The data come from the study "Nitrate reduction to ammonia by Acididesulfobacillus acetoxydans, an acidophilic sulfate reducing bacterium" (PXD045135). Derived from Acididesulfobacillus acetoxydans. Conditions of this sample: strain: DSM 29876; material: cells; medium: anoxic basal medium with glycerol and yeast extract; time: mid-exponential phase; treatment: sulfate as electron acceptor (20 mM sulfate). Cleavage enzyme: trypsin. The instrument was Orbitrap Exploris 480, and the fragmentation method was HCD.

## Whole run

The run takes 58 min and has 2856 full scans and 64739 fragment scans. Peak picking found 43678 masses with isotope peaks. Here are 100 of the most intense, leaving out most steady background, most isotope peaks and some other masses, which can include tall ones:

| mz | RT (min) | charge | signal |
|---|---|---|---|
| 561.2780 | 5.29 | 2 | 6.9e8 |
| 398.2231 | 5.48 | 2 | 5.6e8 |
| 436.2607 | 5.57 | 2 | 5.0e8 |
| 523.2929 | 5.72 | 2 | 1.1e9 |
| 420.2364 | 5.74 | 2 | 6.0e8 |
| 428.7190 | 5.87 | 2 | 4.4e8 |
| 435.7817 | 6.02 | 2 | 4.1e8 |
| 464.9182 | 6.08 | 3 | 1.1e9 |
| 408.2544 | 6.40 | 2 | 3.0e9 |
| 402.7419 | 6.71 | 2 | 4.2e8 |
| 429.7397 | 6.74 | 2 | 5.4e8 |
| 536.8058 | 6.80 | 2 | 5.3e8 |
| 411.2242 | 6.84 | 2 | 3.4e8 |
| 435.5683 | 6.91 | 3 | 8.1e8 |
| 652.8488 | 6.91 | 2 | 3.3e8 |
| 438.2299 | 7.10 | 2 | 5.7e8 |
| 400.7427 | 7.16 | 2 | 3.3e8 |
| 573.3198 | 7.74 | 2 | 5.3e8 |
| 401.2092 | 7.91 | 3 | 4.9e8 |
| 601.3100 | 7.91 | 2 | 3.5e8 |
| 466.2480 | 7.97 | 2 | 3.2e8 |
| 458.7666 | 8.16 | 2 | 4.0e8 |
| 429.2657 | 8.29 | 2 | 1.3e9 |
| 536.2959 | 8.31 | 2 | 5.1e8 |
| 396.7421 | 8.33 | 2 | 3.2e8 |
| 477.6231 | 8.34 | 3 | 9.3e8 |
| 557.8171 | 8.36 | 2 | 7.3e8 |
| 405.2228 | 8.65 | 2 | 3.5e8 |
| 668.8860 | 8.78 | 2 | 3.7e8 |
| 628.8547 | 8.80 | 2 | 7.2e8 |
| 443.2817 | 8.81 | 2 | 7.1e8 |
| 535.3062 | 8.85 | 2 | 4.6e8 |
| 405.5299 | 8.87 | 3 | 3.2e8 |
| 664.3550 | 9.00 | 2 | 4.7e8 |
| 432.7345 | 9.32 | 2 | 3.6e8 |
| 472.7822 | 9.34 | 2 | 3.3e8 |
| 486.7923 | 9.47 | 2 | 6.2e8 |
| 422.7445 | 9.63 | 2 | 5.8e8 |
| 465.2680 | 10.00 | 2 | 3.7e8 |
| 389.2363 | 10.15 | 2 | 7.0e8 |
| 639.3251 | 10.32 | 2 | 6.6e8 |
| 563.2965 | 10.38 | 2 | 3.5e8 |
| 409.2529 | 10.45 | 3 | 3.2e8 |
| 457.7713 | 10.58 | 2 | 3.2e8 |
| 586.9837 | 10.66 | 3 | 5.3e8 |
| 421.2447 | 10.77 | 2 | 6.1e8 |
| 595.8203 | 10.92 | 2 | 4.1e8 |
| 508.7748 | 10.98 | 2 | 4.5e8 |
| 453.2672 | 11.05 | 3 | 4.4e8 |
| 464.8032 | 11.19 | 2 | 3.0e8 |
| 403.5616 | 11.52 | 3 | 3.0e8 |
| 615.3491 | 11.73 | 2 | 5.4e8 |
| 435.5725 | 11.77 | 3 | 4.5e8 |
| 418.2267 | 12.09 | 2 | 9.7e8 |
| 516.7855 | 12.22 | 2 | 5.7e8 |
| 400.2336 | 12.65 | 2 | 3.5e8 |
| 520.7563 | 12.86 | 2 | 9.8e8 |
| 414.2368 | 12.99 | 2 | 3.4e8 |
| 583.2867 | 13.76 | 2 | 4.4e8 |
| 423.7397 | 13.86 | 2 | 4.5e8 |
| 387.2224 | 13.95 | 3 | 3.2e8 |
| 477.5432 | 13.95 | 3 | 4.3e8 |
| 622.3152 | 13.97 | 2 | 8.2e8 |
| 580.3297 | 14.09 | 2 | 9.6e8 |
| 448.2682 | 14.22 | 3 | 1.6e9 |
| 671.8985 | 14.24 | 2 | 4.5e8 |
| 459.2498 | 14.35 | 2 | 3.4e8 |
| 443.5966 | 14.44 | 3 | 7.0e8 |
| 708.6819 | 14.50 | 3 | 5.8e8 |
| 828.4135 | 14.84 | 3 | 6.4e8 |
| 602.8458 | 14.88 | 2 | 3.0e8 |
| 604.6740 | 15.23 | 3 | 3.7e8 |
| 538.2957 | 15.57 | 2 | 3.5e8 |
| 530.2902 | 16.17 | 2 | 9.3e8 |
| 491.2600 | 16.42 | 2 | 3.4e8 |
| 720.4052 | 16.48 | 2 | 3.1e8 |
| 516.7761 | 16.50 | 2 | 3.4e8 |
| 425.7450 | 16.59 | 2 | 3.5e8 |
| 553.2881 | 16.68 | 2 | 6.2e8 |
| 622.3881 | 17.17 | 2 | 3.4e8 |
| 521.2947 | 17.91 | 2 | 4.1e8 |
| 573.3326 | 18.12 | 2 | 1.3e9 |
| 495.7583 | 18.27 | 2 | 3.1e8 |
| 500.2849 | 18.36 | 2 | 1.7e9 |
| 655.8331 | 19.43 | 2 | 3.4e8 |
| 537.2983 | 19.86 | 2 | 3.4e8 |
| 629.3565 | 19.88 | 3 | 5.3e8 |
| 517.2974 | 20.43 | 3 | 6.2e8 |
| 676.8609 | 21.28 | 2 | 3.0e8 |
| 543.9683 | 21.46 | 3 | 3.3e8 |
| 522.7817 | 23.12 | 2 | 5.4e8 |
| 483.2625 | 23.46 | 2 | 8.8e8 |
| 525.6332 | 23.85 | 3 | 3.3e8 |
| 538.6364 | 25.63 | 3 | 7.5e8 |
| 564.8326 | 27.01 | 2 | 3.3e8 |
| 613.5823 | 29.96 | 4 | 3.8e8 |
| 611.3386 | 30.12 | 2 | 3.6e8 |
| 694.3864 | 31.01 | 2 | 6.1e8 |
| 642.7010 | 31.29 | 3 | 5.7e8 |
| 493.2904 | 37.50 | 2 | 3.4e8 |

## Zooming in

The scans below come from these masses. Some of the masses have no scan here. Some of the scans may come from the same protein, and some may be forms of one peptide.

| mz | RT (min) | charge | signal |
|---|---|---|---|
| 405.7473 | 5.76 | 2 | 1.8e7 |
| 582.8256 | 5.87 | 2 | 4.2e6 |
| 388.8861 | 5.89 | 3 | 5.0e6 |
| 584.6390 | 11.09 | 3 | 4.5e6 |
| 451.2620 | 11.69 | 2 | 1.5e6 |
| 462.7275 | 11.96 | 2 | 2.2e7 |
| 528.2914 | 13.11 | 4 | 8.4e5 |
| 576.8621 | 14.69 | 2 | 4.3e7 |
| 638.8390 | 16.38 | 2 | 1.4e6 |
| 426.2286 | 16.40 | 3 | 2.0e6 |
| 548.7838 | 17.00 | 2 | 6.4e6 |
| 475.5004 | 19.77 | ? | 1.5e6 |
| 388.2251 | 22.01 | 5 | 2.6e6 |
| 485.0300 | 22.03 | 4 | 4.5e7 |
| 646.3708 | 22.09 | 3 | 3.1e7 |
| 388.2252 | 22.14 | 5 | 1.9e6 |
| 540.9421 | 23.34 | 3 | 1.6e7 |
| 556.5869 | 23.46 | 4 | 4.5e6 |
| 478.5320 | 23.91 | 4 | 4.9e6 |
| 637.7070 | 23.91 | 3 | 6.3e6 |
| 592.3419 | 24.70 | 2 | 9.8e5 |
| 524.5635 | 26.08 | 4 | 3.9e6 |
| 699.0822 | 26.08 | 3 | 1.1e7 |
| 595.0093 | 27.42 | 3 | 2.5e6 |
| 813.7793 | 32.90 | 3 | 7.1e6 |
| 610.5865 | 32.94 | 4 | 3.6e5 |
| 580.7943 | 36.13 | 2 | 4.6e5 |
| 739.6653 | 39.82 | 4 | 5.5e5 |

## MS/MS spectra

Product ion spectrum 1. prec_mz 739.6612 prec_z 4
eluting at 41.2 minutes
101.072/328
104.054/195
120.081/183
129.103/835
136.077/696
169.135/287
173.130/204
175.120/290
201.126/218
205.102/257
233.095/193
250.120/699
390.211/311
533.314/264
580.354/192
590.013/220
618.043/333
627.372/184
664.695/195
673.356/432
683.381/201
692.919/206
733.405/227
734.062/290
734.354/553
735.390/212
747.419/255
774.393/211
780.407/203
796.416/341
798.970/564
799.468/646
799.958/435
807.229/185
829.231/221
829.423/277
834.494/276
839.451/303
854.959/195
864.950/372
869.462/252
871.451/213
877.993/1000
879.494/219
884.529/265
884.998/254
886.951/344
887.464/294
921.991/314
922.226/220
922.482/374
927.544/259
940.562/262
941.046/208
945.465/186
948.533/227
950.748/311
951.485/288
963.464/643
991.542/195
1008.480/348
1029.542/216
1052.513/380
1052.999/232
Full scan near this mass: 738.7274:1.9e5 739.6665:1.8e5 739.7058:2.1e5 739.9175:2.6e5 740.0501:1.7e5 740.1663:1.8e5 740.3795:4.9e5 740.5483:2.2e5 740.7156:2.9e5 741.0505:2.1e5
Peptide: TPVGSFGGALSQVSAPDLGALTIRESIRR, 0.90
Source protein: Acetyl-CoA acetyltransferase (DEACI_1120, A0A8S0XVR6)
Peaks accounted for: 175.12 (y(1)), 692.92 (y(12)++), 798.97 (y(14)++), 834.49 (y(15)++), 877.99 (y(16)++), 927.54 (y(17)++), 991.54 (y(18)++), 774.39 (b(9)), 887.46 (b(10)), 799.47 (y(6)-NH3), 627.37 (y(11)-H2O++), 869.46 (b(10)-H2O), 735.39 (parent-NH3++++), 101.07 (Imm-Q), 120.08 (Imm-F)

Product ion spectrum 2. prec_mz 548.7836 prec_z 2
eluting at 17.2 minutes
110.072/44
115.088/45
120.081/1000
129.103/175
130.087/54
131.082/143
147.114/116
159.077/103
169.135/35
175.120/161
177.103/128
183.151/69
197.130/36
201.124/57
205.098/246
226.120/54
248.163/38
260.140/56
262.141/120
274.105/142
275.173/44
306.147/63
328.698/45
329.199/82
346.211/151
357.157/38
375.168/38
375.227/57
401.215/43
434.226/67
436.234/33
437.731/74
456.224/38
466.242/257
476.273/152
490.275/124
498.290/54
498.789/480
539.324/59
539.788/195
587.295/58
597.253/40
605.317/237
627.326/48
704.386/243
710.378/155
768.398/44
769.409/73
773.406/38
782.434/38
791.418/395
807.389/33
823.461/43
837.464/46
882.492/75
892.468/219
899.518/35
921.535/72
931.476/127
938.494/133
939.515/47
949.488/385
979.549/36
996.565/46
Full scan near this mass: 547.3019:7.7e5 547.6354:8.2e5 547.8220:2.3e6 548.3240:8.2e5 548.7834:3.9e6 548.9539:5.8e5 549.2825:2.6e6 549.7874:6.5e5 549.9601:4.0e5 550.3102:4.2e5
Peptide: FGTSVETLDK, 0.99
Source protein: Acetyl-CoA acetyltransferase (DEACI_1120, A0A8S0XVR6)
Peaks accounted for: 147.11 (y(1)), 262.14 (y(2)), 375.23 (y(3)), 476.27 (y(4)), 605.32 (y(5)), 704.39 (y(6)), 791.42 (y(7)), 892.47 (y(8)), 949.49 (y(9)), 205.10 (b(2)), 306.15 (b(3)), 129.10 (y(1)-H2O), 130.09 (y(1)-NH3), 773.41 (y(7)-H2O), 437.73 (y(8)-H2O++), 931.48 (y(9)-H2O), 466.24 (y(9)-H2O++), 375.17 (b(4)-H2O), 177.10 (a(2)), 120.08 (Imm-F)
Probably co-isolated: SADIYLGETK, 2+, precursor 548.79. Ions: 159.08 (b(2)), 248.16 (y(2)), 274.11 (b(3)), 434.23 (y(4)), 710.38 (y(6)), 823.46 (y(7)), 938.49 (y(8))

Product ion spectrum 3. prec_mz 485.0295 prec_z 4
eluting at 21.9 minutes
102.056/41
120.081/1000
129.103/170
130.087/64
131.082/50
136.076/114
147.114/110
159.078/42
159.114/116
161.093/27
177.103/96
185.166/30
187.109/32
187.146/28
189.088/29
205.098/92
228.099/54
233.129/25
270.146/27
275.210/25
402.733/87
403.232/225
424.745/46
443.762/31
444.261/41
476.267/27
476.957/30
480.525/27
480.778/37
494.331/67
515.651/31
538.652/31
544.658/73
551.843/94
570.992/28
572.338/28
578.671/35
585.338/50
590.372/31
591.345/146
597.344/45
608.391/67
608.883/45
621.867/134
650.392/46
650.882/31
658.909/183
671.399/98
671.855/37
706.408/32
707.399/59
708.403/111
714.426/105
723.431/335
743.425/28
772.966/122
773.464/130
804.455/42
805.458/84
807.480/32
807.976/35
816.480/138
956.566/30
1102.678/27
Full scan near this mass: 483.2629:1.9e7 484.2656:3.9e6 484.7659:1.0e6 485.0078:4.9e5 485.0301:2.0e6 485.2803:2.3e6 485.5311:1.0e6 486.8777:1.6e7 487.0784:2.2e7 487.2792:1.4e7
Against scan 2, this peptide measures about 840.54 Da heavier. Recurring here: that scan's b(2) and y(1). Shifted by that mass: scan 2's y(2) to 1102.68 (y(9) here).
Peptide: FGTSVETLDKLRPAFKK, 0.99
Source protein: Acetyl-CoA acetyltransferase (DEACI_1120, A0A8S0XVR6)
Peaks accounted for: 147.11 (y(1)), 275.21 (y(2)), 590.37 (y(5)), 494.33 (y(8)++), 1102.68 (y(9)), 551.84 (y(9)++), 608.39 (y(10)++), 658.91 (y(11)++), 723.43 (y(12)++), 772.97 (y(13)++), 515.65 (y(13)+++), 816.48 (y(14)++), 544.66 (y(14)+++), 597.34 (y(16)+++), 205.10 (b(2)), 129.10 (y(1)-H2O), 130.09 (y(1)-NH3), 650.39 (y(11)-NH3++), 714.43 (y(12)-H2O++), 807.48 (y(14)-H2O++), 807.98 (y(14)-NH3++), 177.10 (a(2)), 480.53 (parent-H2O++++), 480.78 (parent-NH3++++), 131.08 (int(GT-CO)), 159.08 (int(GT)), 159.11 (int(SV-CO)), 161.09 (int(TS-CO)), 187.11 (int(SV)), 189.09 (int(TS)), 444.26 (int(PAFK)), 102.06 (Imm-E), 120.08 (Imm-F), 773.46 (y(13)++ iso1)

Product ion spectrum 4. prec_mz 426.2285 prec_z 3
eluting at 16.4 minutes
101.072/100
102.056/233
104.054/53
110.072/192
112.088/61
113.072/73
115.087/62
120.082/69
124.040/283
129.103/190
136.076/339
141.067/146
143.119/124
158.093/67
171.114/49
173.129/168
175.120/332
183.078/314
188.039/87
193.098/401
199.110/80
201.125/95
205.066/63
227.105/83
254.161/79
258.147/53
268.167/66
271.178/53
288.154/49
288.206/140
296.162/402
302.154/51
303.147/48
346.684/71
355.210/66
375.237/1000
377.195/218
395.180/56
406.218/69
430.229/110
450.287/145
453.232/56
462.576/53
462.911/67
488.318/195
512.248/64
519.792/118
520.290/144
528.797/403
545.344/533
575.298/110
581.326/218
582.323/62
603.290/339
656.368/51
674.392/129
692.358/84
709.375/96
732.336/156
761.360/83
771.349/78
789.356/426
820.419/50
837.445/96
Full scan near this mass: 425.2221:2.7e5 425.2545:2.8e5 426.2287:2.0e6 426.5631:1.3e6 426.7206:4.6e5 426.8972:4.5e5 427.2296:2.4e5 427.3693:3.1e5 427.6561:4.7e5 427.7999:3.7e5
Peptide: GYRPEEGLSLR, 0.99
Source protein: Actin-like ATPase involved in cell division (DEACI_1911, A0A8S0XWT7)
Peaks accounted for: 175.12 (y(1)), 288.21 (y(2)), 375.24 (y(3)), 488.32 (y(4)), 545.34 (y(5)), 674.39 (y(6)), 528.80 (y(9)++), 377.20 (b(3)), 603.29 (b(5)), 302.15 (b(5)++), 732.34 (b(6)), 789.36 (b(7)), 395.18 (b(7)++), 158.09 (y(1)-NH3), 271.18 (y(2)-NH3), 656.37 (y(6)-H2O), 519.79 (y(9)-H2O++), 520.29 (y(9)-NH3++), 771.35 (b(7)-H2O), 193.10 (a(2)), 575.30 (a(5)), 761.36 (a(7)), 143.12 (int(GL-CO)), 171.11 (int(GL)), 173.13 (int(LS-CO)), 199.11 (int(PE-CO)), 201.13 (int(LS)), 227.11 (int(PE)), 254.16 (int(RP)), 258.15 (int(GLS)), 512.25 (int(RPEE)), 102.06 (Imm-E), 112.09 (Imm-R-NH3), 136.08 (Imm-Y)

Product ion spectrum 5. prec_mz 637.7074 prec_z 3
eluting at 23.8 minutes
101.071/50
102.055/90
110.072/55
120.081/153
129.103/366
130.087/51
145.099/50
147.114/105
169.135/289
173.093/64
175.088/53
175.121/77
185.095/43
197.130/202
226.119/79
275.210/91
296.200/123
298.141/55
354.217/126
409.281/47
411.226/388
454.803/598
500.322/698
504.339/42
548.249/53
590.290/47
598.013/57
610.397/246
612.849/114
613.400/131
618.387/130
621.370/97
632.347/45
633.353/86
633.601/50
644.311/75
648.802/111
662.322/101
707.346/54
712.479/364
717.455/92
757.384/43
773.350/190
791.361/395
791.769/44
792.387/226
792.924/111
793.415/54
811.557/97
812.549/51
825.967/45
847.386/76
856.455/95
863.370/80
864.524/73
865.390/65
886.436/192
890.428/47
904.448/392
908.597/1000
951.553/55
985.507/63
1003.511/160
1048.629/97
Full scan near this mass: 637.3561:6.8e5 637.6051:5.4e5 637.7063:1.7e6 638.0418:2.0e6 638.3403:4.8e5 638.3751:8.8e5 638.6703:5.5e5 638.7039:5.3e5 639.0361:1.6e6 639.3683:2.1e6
Peptide: EGKFAEEIVPVVIPQKK, 0.99
Source protein: Acetyl-CoA acetyltransferase (DEACI_1120, A0A8S0XVR6)
Peaks accounted for: 147.11 (y(1)), 275.21 (y(2)), 500.32 (y(4)), 613.40 (y(5)), 712.48 (y(6)), 811.56 (y(7)), 908.60 (y(8)), 454.80 (y(8)++), 504.34 (y(9)++), 662.32 (b(6)), 791.36 (b(7)), 904.45 (b(8)), 1003.51 (b(9)), 129.10 (y(1)-H2O), 130.09 (y(1)-NH3), 298.14 (b(3)-NH3), 644.31 (b(6)-H2O), 773.35 (b(7)-H2O), 886.44 (b(8)-H2O), 985.51 (b(9)-H2O), 102.06 (a(1)), 169.14 (int(VP-CO)), 197.13 (int(VP)), 226.12 (int(PQ)), 296.20 (int(VPV)), 354.22 (int(PQK)), 409.28 (int(IVPV)), 101.07 (Imm-Q), 120.08 (Imm-F)

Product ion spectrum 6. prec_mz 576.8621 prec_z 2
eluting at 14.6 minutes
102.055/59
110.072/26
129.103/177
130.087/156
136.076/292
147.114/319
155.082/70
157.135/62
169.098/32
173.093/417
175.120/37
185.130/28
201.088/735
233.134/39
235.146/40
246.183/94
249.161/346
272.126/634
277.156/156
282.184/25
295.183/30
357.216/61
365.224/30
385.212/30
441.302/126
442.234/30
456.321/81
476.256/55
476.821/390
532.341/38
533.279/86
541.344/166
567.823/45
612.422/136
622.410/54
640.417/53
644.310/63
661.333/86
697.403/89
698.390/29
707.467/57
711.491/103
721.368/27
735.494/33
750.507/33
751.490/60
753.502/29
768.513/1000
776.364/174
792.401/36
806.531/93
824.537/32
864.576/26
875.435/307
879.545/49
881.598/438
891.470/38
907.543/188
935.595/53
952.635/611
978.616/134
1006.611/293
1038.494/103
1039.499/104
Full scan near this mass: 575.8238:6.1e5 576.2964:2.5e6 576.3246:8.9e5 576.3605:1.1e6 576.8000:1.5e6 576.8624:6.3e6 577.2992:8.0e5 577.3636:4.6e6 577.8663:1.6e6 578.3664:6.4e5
Peptide: AEALGVRPLVK, 0.99
Source protein: Acetyl-CoA acetyltransferase (DEACI_1120, A0A8S0XVR6)
Peaks accounted for: 147.11 (y(1)), 246.18 (y(2)), 456.32 (y(4)), 612.42 (y(5)), 711.49 (y(6)), 768.51 (y(7)), 881.60 (y(8)), 441.30 (y(8)++), 952.64 (y(9)), 476.82 (y(9)++), 541.34 (y(10)++), 201.09 (b(2)), 272.13 (b(3)), 385.21 (b(4)), 442.23 (b(5)), 697.40 (b(7)), 907.54 (b(9)), 1006.61 (b(10)), 129.10 (y(1)-H2O), 130.09 (y(1)-NH3), 751.49 (y(7)-NH3), 864.58 (y(8)-NH3), 532.34 (y(10)-H2O++), 173.09 (a(2)), 357.22 (a(4)), 879.55 (a(9)), 978.62 (a(10)), 157.14 (int(AL-CO)), 185.13 (int(AL)), 102.06 (Imm-E)
Probably co-isolated: IYVDQGPTMK, 2+, precursor 576.30. Ions: 277.16 (b(2)), 476.26 (y(4)), 533.28 (y(5)), 661.33 (y(6)), 776.36 (y(7)), 875.44 (y(8)), 1038.49 (y(9))

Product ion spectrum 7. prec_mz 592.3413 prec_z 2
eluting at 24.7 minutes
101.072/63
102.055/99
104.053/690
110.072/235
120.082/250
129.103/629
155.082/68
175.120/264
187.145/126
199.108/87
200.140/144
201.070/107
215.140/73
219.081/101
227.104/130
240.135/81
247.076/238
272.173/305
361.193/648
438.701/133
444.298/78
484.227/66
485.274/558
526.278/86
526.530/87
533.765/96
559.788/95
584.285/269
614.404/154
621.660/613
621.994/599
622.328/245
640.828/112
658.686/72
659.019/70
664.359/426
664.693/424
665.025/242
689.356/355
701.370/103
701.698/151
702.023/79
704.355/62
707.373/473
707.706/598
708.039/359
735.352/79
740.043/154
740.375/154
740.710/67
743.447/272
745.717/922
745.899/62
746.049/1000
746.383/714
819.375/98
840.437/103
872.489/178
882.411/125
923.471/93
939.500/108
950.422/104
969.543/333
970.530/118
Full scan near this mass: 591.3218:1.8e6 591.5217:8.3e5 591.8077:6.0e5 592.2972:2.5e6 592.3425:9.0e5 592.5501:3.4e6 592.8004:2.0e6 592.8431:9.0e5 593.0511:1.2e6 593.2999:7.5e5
Peptide: LTPEEGIGLVR, 0.90
Source protein: DNA-directed DNA polymerase (DEACI_0362, A0A8S0XZH0)
Peaks accounted for: 175.12 (y(1)), 444.30 (y(4)), 614.40 (y(6)), 743.45 (y(7)), 872.49 (y(8)), 969.54 (y(9)), 485.27 (y(9)++), 215.14 (b(2)), 187.15 (a(2)), 102.06 (Imm-E)

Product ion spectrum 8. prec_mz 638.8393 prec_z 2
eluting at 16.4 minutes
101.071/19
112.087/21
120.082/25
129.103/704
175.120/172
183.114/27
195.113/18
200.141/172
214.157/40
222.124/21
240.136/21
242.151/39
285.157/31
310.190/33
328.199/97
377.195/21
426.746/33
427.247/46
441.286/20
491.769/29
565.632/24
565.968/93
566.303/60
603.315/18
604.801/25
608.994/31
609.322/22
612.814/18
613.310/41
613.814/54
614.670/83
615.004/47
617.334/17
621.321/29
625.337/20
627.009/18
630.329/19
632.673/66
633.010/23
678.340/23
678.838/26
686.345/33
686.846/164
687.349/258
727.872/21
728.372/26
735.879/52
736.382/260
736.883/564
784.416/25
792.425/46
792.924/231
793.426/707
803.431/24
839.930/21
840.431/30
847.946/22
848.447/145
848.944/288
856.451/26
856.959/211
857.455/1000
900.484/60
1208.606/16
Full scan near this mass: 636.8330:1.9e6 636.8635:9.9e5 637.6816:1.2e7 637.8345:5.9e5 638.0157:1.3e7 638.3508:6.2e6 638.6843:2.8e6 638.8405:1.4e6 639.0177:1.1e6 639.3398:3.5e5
Peptide: GYRPEEGLSLR, 0.90
Source protein: Actin-like ATPase involved in cell division (DEACI_1911, A0A8S0XWT7)
Peaks accounted for: 175.12 (y(1)), 803.43 (y(7)), 900.48 (y(8)), 377.20 (b(3)), 630.33 (parent-NH3++), 112.09 (Imm-R-NH3)

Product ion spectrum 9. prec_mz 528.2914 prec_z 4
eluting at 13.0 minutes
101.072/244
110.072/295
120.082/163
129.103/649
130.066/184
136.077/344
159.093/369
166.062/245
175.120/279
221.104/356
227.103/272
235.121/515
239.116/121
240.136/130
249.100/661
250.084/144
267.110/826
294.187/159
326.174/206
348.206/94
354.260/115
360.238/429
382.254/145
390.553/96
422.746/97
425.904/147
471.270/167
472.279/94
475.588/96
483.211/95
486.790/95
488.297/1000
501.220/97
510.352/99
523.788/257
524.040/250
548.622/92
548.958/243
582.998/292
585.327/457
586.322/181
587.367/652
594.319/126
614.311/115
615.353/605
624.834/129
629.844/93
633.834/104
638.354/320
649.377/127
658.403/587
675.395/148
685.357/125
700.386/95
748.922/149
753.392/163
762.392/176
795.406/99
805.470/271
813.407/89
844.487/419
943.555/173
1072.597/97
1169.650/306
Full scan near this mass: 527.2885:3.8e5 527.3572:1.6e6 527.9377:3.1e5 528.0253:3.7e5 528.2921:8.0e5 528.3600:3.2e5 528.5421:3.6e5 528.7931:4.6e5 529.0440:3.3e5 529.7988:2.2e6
Peptide: unidentified

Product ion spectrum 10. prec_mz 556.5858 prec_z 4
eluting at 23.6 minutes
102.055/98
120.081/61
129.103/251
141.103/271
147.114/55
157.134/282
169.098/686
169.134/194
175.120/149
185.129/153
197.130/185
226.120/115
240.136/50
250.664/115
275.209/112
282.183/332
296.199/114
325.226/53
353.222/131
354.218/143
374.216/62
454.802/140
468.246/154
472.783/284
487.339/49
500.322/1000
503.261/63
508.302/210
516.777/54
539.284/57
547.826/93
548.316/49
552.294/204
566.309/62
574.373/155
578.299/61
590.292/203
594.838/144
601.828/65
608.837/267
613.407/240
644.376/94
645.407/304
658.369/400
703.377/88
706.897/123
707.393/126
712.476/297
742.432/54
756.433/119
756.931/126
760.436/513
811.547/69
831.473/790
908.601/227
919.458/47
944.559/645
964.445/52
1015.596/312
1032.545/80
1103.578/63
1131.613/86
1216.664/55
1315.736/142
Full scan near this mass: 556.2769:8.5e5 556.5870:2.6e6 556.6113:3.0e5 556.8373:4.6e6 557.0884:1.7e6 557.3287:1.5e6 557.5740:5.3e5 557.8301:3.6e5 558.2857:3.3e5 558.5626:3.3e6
Against scan 5, the neutral mass is about 312.21 Da heavier. Recurring here: that scan's y(1), y(2), y(4), y(5), y(6), y(7), y(8) and y(8)++. Shifted by that mass: that scan's b(7) to 1103.58 (b(10) here), b(8) to 1216.66 (b(11) here), b(9) to 1315.74 (b(12) here).
Peptide: AIKEGKFAEEIVPVVIPQKK, 0.99
Source protein: Acetyl-CoA acetyltransferase (DEACI_1120, A0A8S0XVR6)
Peaks accounted for: 147.11 (y(1)), 275.21 (y(2)), 500.32 (y(4)), 250.66 (y(4)++), 613.41 (y(5)), 712.48 (y(6)), 811.55 (y(7)), 908.60 (y(8)), 454.80 (y(8)++), 185.13 (b(2)), 1103.58 (b(10)), 552.29 (b(10)++), 1216.66 (b(11)), 608.84 (b(11)++), 1315.74 (b(12)), 658.37 (b(12)++), 706.90 (b(13)++), 756.43 (b(14)++), 129.10 (y(1)-H2O), 296.20 (b(3)-NH3), 157.13 (a(2)), 354.22 (int(PQK)), 102.06 (Imm-E), 120.08 (Imm-F), 707.39 (b(13)++ iso1), 756.93 (b(14)++ iso1)
Probably co-isolated: HTPEIEQELSEAAGR, 3+, precursor 556.28. Ions: 175.12 (y(1)), 374.22 (y(4)), 503.26 (y(5)), 578.30 (b(5)), 590.29 (y(6)), 703.38 (y(7)), 964.45 (b(8))

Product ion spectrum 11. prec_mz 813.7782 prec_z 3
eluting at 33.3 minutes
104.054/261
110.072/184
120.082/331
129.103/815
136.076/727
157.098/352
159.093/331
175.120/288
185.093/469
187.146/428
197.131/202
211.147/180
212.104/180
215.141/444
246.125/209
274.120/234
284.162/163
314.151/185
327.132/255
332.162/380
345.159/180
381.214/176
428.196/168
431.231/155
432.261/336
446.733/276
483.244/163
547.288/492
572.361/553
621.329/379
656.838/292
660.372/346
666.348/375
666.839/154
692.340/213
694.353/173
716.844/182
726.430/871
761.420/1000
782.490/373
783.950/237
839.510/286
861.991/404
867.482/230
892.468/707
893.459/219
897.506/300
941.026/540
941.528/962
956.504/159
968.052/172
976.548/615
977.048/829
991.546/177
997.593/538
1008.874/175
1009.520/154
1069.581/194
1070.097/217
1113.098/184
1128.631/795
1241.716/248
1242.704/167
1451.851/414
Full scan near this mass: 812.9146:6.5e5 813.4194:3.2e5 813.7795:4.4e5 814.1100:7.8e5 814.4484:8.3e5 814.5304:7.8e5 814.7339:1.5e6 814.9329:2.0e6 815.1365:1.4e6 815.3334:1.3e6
Peptide: ITSWASAGVDPLIMGTGPIPATRK, 0.99
Source protein: Acetyl-CoA acetyltransferase (DEACI_1120, A0A8S0XVR6)
Peaks accounted for: 572.36 (y(5)), 782.49 (y(7)), 839.51 (y(8)), 997.59 (y(10)), 1128.63 (y(11)), 1241.72 (y(12)), 1451.85 (y(14)), 726.43 (y(14)++), 783.95 (y(15)++), 861.99 (y(17)++), 897.51 (y(18)++), 941.03 (y(19)++), 976.55 (y(20)++), 1069.58 (y(21)++), 1113.10 (y(22)++), 215.14 (b(2)), 129.10 (y(1)-H2O), 197.13 (b(2)-H2O), 284.16 (b(3)-H2O), 187.15 (a(2)), 345.16 (int(SWA)), 104.05 (Imm-M), 159.09 (Imm-W), 941.53 (y(19)++ iso1), 977.05 (y(20)++ iso1)

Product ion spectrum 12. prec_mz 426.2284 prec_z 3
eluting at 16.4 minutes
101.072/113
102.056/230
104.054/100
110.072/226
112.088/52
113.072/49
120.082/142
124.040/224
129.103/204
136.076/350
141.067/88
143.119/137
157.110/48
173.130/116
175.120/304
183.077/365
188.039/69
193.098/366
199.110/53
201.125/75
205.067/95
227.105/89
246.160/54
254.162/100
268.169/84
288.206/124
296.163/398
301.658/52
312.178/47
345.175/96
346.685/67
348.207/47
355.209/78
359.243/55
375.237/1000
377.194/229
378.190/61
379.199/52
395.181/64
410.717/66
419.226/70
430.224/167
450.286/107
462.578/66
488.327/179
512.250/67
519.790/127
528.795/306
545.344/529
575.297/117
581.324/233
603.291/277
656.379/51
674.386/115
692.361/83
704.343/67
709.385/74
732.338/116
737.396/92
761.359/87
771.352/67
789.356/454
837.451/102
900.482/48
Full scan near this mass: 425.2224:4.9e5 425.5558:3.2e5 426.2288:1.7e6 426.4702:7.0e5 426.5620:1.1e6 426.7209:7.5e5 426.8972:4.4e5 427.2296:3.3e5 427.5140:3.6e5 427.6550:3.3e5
Same precursor as scan 4 and at about the same time. The peaks in common include that scan's b(7)++, y(1), y(2), y(3), y(4), y(5), y(6) and y(9)++.
Peptide: GYRPEEGLSLR, 0.99
Source protein: Actin-like ATPase involved in cell division (DEACI_1911, A0A8S0XWT7)
Peaks accounted for: 175.12 (y(1)), 288.21 (y(2)), 375.24 (y(3)), 488.33 (y(4)), 545.34 (y(5)), 674.39 (y(6)), 900.48 (y(8)), 528.80 (y(9)++), 377.19 (b(3)), 603.29 (b(5)), 732.34 (b(6)), 789.36 (b(7)), 395.18 (b(7)++), 157.11 (y(1)-H2O), 656.38 (y(6)-H2O), 519.79 (y(9)-H2O++), 771.35 (b(7)-H2O), 193.10 (a(2)), 575.30 (a(5)), 704.34 (a(6)), 761.36 (a(7)), 173.13 (int(LS-CO)), 199.11 (int(PE-CO)), 201.13 (int(LS)), 227.11 (int(PE)), 254.16 (int(RP)), 512.25 (int(RPEE)), 102.06 (Imm-E), 112.09 (Imm-R-NH3), 136.08 (Imm-Y)

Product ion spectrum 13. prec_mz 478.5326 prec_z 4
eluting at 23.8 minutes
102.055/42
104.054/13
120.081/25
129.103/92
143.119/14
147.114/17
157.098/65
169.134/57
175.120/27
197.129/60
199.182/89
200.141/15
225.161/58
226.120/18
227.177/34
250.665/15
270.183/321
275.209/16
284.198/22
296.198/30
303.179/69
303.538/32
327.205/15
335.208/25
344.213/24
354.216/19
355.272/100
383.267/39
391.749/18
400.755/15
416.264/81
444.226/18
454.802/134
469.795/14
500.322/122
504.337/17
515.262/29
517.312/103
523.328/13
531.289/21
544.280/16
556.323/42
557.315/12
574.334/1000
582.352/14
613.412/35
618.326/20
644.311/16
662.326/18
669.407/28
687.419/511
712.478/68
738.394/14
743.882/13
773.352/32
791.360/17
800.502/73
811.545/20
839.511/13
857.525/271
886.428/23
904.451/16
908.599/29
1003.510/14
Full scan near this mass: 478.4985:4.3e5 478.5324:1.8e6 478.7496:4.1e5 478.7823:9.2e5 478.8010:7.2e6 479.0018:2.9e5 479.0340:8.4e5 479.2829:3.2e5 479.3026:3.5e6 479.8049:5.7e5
Same neutral mass as scan 5, in a different charge state and at about the same time. Recurring here: that scan's y(2), y(4), y(5), y(6), y(7), y(8), y(8)++ and y(9)++.
Peptide: EGKFAEEIVPVVIPQKK, 0.99
Source protein: Acetyl-CoA acetyltransferase (DEACI_1120, A0A8S0XVR6)
Peaks accounted for: 147.11 (y(1)), 275.21 (y(2)), 500.32 (y(4)), 250.67 (y(4)++), 613.41 (y(5)), 712.48 (y(6)), 811.55 (y(7)), 908.60 (y(8)), 454.80 (y(8)++), 303.54 (y(8)+++), 504.34 (y(9)++), 662.33 (b(6)), 791.36 (b(7)), 904.45 (b(8)), 1003.51 (b(9)), 129.10 (y(1)-H2O), 444.23 (b(4)-H2O), 515.26 (b(5)-H2O), 644.31 (b(6)-H2O), 773.35 (b(7)-H2O), 886.43 (b(8)-H2O), 102.06 (a(1)), 120.08 (Imm-F)
Probably co-isolated: VGLIGTLGAR, 2+, precursor 478.80. Ions: 157.10 (b(2)), 175.12 (y(1)), 270.18 (b(3)), 303.18 (y(3)), 383.27 (b(4)), 416.26 (y(4)), 517.31 (y(5)), 574.33 (y(6)), 687.42 (y(7)), 800.50 (y(8)), 857.53 (y(9))

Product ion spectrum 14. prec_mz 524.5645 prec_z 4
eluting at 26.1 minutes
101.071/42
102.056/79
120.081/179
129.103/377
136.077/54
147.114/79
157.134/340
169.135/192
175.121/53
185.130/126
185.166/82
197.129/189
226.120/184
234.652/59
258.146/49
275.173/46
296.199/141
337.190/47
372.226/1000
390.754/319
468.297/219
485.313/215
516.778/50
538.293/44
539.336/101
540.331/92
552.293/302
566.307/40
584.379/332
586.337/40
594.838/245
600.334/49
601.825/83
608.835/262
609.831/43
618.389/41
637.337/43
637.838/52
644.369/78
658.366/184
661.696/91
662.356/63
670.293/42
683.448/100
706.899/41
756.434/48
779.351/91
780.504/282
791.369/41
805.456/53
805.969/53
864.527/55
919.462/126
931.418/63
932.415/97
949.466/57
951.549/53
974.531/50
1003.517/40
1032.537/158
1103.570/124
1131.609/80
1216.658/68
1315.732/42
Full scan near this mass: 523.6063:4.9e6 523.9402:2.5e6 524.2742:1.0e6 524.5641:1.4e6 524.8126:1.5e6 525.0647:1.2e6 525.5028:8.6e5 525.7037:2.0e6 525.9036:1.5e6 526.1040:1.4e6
Relative to scan 10, this peptide measures about 128.09 Da lighter. Recurring here: scan 10's b(10)++, b(11), b(11)++, b(12), b(12)++, b(13)++, b(14)++ and y(1). Moved by the same mass, divided by the ion's charge: that scan's y(5) to 485.31 (y(4) here), y(6) to 584.38 (y(5) here), y(7) to 683.45 (y(6) here), y(8) to 780.50 (y(7) here), y(8)++ to 390.75 (y(7)++ here).
Peptide: AIKEGKFAEEIVPVVIPQK, 0.99
Source protein: Acetyl-CoA acetyltransferase (DEACI_1120, A0A8S0XVR6)
Peaks accounted for: 147.11 (y(1)), 275.17 (y(2)), 372.23 (y(3)), 485.31 (y(4)), 584.38 (y(5)), 683.45 (y(6)), 780.50 (y(7)), 390.75 (y(7)++), 185.13 (b(2)), 974.53 (b(9)), 1103.57 (b(10)), 552.29 (b(10)++), 1216.66 (b(11)), 608.84 (b(11)++), 1315.73 (b(12)), 658.37 (b(12)++), 706.90 (b(13)++), 756.43 (b(14)++), 805.97 (b(15)++), 129.10 (y(1)-H2O), 258.15 (y(2)-NH3), 296.20 (b(3)-NH3), 157.13 (a(2)), 169.14 (int(VP-CO)), 197.13 (int(VP)), 226.12 (int(PQ)), 101.07 (Imm-Q), 102.06 (Imm-E), 120.08 (Imm-F)

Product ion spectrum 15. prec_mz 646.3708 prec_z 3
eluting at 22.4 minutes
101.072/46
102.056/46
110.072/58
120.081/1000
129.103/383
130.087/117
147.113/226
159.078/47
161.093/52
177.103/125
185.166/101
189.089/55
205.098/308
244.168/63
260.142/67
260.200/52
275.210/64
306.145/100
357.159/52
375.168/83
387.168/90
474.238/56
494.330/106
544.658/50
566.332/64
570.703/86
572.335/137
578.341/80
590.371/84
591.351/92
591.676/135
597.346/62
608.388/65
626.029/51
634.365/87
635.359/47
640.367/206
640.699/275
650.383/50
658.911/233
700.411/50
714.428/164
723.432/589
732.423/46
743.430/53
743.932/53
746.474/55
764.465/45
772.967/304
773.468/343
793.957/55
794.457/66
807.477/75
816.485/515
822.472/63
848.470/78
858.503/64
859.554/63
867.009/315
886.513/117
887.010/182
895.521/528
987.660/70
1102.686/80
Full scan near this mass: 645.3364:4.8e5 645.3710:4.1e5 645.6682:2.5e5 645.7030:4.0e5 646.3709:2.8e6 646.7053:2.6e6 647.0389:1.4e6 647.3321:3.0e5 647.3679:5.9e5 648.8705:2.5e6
The same neutral mass as scan 3, at another charge. The peaks in common include that scan's y(9), y(10)++, y(11)++, y(12)++, y(13)++, y(14)++, y(14)+++ and y(16)+++.
Peptide: FGTSVETLDKLRPAFKK, 0.99
Source protein: Acetyl-CoA acetyltransferase (DEACI_1120, A0A8S0XVR6)
Peaks accounted for: 147.11 (y(1)), 275.21 (y(2)), 590.37 (y(5)), 746.47 (y(6)), 859.55 (y(7)), 987.66 (y(8)), 494.33 (y(8)++), 1102.69 (y(9)), 608.39 (y(10)++), 658.91 (y(11)++), 723.43 (y(12)++), 772.97 (y(13)++), 816.49 (y(14)++), 544.66 (y(14)+++), 867.01 (y(15)++), 578.34 (y(15)+++), 895.52 (y(16)++), 597.35 (y(16)+++), 205.10 (b(2)), 306.15 (b(3)), 129.10 (y(1)-H2O), 130.09 (y(1)-NH3), 714.43 (y(12)-H2O++), 807.48 (y(14)-H2O++), 858.50 (y(15)-NH3++), 886.51 (y(16)-H2O++), 887.01 (y(16)-NH3++), 375.17 (b(4)-H2O), 474.24 (b(5)-H2O), 177.10 (a(2)), 640.37 (parent-H2O+++), 640.70 (parent-NH3+++), 159.08 (int(GT)), 161.09 (int(TS-CO)), 189.09 (int(TS)), 102.06 (Imm-E), 120.08 (Imm-F), 773.47 (y(13)++ iso1)

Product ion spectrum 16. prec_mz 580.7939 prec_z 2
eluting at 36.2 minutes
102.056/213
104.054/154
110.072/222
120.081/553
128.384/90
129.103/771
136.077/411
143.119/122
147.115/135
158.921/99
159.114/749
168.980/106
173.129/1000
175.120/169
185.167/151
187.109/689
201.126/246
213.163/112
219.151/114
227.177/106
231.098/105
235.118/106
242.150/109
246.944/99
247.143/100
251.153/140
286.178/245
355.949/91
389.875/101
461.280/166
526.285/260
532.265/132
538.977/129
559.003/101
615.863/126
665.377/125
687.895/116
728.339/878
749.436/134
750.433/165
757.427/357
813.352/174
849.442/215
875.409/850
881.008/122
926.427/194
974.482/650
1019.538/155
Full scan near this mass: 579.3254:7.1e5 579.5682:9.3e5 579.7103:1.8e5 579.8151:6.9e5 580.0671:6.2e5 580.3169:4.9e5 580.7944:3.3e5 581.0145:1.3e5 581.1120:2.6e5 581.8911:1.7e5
Peptide: SVVFSDFFGR, 0.99
Source protein: Actin-like ATPase involved in cell division (DEACI_1911, A0A8S0XWT7)
Peaks accounted for: 175.12 (y(1)), 526.29 (y(4)), 728.34 (y(6)), 875.41 (y(7)), 974.48 (y(8)), 187.11 (b(2)), 286.18 (b(3)), 159.11 (a(2)), 120.08 (Imm-F)

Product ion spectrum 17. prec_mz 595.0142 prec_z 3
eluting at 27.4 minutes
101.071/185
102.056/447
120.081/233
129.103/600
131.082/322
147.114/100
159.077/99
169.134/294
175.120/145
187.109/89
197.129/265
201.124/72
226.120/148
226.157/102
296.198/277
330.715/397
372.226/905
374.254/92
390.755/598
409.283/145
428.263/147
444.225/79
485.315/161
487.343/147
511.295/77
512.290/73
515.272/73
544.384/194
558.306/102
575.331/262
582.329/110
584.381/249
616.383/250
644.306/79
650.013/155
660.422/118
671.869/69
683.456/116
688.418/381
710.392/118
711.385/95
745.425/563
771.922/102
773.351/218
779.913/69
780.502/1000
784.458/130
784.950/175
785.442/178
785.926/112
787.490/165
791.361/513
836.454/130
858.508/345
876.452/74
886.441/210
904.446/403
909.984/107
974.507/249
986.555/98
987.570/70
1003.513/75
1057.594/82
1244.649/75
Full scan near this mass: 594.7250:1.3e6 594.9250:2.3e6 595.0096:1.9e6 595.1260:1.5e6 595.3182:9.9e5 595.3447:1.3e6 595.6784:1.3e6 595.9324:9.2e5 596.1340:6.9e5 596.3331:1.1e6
Relative to scan 5, this peptide measures about 128.08 Da lighter. Recurring here: that scan's b(7), b(8), b(9) and y(1). Shifted by that mass, divided by the ion's charge: scan 5's y(5) to 485.32 (y(4) here), y(8) to 780.50 (y(7) here), y(8)++ to 390.76 (y(7)++ here).
Peptide: EGKFAEEIVPVVIPQK, 0.90
Source protein: Acetyl-CoA acetyltransferase (DEACI_1120, A0A8S0XVR6)
Peaks accounted for: 147.11 (y(1)), 372.23 (y(3)), 485.32 (y(4)), 584.38 (y(5)), 683.46 (y(6)), 780.50 (y(7)), 390.76 (y(7)++), 791.36 (b(7)), 904.45 (b(8)), 1003.51 (b(9)), 129.10 (y(1)-H2O), 444.23 (b(4)-H2O), 644.31 (b(6)-H2O), 773.35 (b(7)-H2O), 886.44 (b(8)-H2O), 102.06 (a(1)), 159.08 (a(2)), 876.45 (a(8)), 296.20 (int(VPV)), 409.28 (int(IVPV)), 101.07 (Imm-Q), 120.08 (Imm-F)

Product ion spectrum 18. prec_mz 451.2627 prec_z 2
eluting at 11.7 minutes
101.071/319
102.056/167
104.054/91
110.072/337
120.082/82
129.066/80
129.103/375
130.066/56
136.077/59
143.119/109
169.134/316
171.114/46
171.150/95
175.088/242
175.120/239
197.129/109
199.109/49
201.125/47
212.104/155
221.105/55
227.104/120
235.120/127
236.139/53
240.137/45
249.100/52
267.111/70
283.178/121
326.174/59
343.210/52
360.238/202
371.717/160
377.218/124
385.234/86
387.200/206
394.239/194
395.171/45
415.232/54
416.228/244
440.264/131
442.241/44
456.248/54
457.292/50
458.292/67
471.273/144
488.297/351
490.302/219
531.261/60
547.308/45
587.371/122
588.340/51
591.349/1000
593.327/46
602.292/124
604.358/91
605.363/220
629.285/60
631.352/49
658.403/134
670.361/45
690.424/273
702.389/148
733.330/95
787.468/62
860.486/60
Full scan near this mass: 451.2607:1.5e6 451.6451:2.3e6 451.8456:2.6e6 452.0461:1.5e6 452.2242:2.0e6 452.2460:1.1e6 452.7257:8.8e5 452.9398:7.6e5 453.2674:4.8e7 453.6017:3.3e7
Peptide: GGPVTLTTR, 0.99
Source protein: Polysaccharide biosynthesis protein (DEACI_0991, A0A8S0W239)
Peaks accounted for: 175.12 (y(1)), 377.22 (y(3)), 490.30 (y(4)), 591.35 (y(5)), 690.42 (y(6)), 787.47 (y(7)), 394.24 (y(7)++), 212.10 (b(3)), 385.23 (y(7)-H2O++)

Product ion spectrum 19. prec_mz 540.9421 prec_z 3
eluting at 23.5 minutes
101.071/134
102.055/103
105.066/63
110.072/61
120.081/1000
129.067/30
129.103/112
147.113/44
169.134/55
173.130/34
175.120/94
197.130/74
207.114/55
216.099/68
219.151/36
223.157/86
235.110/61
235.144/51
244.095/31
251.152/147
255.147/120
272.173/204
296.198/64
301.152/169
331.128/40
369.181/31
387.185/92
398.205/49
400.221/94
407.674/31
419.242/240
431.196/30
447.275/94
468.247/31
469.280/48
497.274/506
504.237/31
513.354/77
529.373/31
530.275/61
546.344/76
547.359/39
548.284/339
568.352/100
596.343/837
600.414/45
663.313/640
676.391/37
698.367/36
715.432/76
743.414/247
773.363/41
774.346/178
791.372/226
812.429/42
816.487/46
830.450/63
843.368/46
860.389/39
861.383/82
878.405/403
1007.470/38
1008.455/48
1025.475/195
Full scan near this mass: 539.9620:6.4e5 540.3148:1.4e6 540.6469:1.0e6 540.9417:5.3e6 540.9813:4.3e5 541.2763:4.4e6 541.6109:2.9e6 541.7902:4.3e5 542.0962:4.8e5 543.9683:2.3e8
Peptide: KGDPVVFSQDEFPR, 0.99
Source protein: Acetyl-CoA acetyltransferase (DEACI_1120, A0A8S0XVR6)
Peaks accounted for: 175.12 (y(1)), 272.17 (y(2)), 419.24 (y(3)), 548.28 (y(4)), 663.31 (y(5)), 791.37 (y(6)), 878.41 (y(7)), 1025.48 (y(8)), 301.15 (b(3)), 398.21 (b(4)), 497.27 (b(5)), 596.34 (b(6)), 743.41 (b(7)), 830.45 (b(8)), 255.15 (y(2)-NH3), 530.28 (y(4)-H2O), 773.36 (y(6)-H2O), 774.35 (y(6)-NH3), 387.19 (y(6)-H2O++), 860.39 (y(7)-H2O), 861.38 (y(7)-NH3), 431.20 (y(7)-NH3++), 1007.47 (y(8)-H2O), 1008.46 (y(8)-NH3), 504.24 (y(8)-H2O++), 812.43 (b(8)-H2O), 469.28 (a(5)), 568.35 (a(6)), 169.13 (int(PV-CO)), 197.13 (int(PV)), 207.11 (int(FS-CO)), 216.10 (int(SQ)), 235.11 (int(FS)), 244.10 (int(QD)), 296.20 (int(PVV)), 331.13 (int(SQD)), 369.18 (int(GDPV)), 101.07 (Imm-Q), 102.06 (Imm-E), 120.08 (Imm-F)
Probably co-isolated: HIPVVEQTDAGLLVK, 3+, precursor 540.31. Ions: 147.11 (y(1)), 251.15 (b(2)), 447.28 (b(4)), 529.37 (y(5)), 546.34 (b(5)), 600.41 (y(6)), 816.49 (y(8))

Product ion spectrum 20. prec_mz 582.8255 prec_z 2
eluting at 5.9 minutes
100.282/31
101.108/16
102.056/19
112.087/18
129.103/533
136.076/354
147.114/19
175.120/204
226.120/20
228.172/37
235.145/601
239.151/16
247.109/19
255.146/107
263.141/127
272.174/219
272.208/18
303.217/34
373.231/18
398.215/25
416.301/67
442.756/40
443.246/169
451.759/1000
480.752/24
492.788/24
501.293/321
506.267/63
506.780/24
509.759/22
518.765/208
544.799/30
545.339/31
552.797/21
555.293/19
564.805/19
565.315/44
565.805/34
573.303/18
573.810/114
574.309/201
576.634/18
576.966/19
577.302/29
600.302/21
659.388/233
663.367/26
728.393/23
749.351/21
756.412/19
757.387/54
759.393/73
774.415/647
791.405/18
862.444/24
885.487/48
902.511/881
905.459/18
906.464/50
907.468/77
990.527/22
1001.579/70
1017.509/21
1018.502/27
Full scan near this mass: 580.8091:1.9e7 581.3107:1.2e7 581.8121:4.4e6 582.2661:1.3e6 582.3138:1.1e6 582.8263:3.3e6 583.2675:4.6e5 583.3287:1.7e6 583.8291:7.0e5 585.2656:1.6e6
Peptide: YVKDNELKR, 0.99
Source protein: Substrate binding domain of ABC-type glycine betaine transport system (DEACI_1283, A0A8S0X480)
Peaks accounted for: 175.12 (y(1)), 303.22 (y(2)), 416.30 (y(3)), 545.34 (y(4)), 659.39 (y(5)), 774.42 (y(6)), 902.51 (y(7)), 451.76 (y(7)++), 1001.58 (y(8)), 501.29 (y(8)++), 263.14 (b(2)), 506.27 (b(4)), 749.35 (b(6)), 990.53 (b(8)), 756.41 (y(6)-H2O), 757.39 (y(6)-NH3), 885.49 (y(7)-NH3), 442.76 (y(7)-H2O++), 443.25 (y(7)-NH3++), 235.15 (a(2)), 574.31 (parent-NH3++), 228.17 (int(VK)), 101.11 (Imm-K), 102.06 (Imm-E), 112.09 (Imm-R-NH3), 136.08 (Imm-Y)

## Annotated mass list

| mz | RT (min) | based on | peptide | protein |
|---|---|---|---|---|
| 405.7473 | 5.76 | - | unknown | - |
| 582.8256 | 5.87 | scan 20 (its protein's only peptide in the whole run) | YVKDNELKR | Substrate binding domain of ABC-type glycine betaine transport system (A0A8S0X480) (rests on one peptide) |
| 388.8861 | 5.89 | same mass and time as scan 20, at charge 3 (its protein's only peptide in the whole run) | YVKDNELKR | Substrate binding domain of ABC-type glycine betaine transport system (A0A8S0X480) (rests on one peptide) |
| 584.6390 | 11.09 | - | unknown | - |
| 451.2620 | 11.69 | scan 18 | GGPVTLTTR | Polysaccharide biosynthesis protein (A0A8S0W239) |
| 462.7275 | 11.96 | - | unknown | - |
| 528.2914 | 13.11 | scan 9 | unknown | - |
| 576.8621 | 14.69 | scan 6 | AEALGVRPLVK | Acetyl-CoA acetyltransferase (A0A8S0XVR6) |
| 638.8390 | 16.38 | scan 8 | GYRPEEGLSLR | Actin-like ATPase involved in cell division (A0A8S0XWT7) |
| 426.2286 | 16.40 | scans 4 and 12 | GYRPEEGLSLR | Actin-like ATPase involved in cell division (A0A8S0XWT7) |
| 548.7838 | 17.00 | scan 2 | FGTSVETLDK | Acetyl-CoA acetyltransferase (A0A8S0XVR6) |
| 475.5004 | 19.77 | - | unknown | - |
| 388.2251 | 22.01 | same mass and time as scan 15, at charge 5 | FGTSVETLDKLRPAFKK | Acetyl-CoA acetyltransferase (A0A8S0XVR6) |
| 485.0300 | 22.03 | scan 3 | FGTSVETLDKLRPAFKK | Acetyl-CoA acetyltransferase (A0A8S0XVR6) |
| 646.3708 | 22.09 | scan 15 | FGTSVETLDKLRPAFKK | Acetyl-CoA acetyltransferase (A0A8S0XVR6) |
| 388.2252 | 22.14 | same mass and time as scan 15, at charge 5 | FGTSVETLDKLRPAFKK | Acetyl-CoA acetyltransferase (A0A8S0XVR6) |
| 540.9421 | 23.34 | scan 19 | KGDPVVFSQDEFPR | Acetyl-CoA acetyltransferase (A0A8S0XVR6) |
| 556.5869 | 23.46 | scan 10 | AIKEGKFAEEIVPVVIPQKK | Acetyl-CoA acetyltransferase (A0A8S0XVR6) |
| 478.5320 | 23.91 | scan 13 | EGKFAEEIVPVVIPQKK | Acetyl-CoA acetyltransferase (A0A8S0XVR6) |
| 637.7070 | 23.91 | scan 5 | EGKFAEEIVPVVIPQKK | Acetyl-CoA acetyltransferase (A0A8S0XVR6) |
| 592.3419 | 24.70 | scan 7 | LTPEEGIGLVR | DNA-directed DNA polymerase (A0A8S0XZH0) |
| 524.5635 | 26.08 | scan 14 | AIKEGKFAEEIVPVVIPQK | Acetyl-CoA acetyltransferase (A0A8S0XVR6) |
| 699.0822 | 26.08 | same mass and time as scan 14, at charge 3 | AIKEGKFAEEIVPVVIPQK | Acetyl-CoA acetyltransferase (A0A8S0XVR6) |
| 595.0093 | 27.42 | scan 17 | EGKFAEEIVPVVIPQK | Acetyl-CoA acetyltransferase (A0A8S0XVR6) |
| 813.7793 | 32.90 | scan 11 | ITSWASAGVDPLIMGTGPIPATRK | Acetyl-CoA acetyltransferase (A0A8S0XVR6) |
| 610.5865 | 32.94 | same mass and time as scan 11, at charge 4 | ITSWASAGVDPLIMGTGPIPATRK | Acetyl-CoA acetyltransferase (A0A8S0XVR6) |
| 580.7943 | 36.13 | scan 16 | SVVFSDFFGR | Actin-like ATPase involved in cell division (A0A8S0XWT7) |
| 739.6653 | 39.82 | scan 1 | TPVGSFGGALSQVSAPDLGALTIRESIRR | Acetyl-CoA acetyltransferase (A0A8S0XVR6) |

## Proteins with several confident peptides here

- Scans 1, 2, 3, 5, 6, 10, 11, 13, 14, 15, 17 and 19: 10 peptides of Acetyl-CoA acetyltransferase (DEACI_1120, A0A8S0XVR6). These scans cover residues 12-40, 189-238 and 265-299 of its 392 residues.
- Scans 4, 8, 12 and 16: 2 peptides of Actin-like ATPase involved in cell division (DEACI_1911, A0A8S0XWT7). These scans cover residues 271-280 and 543-553 of its 700 residues.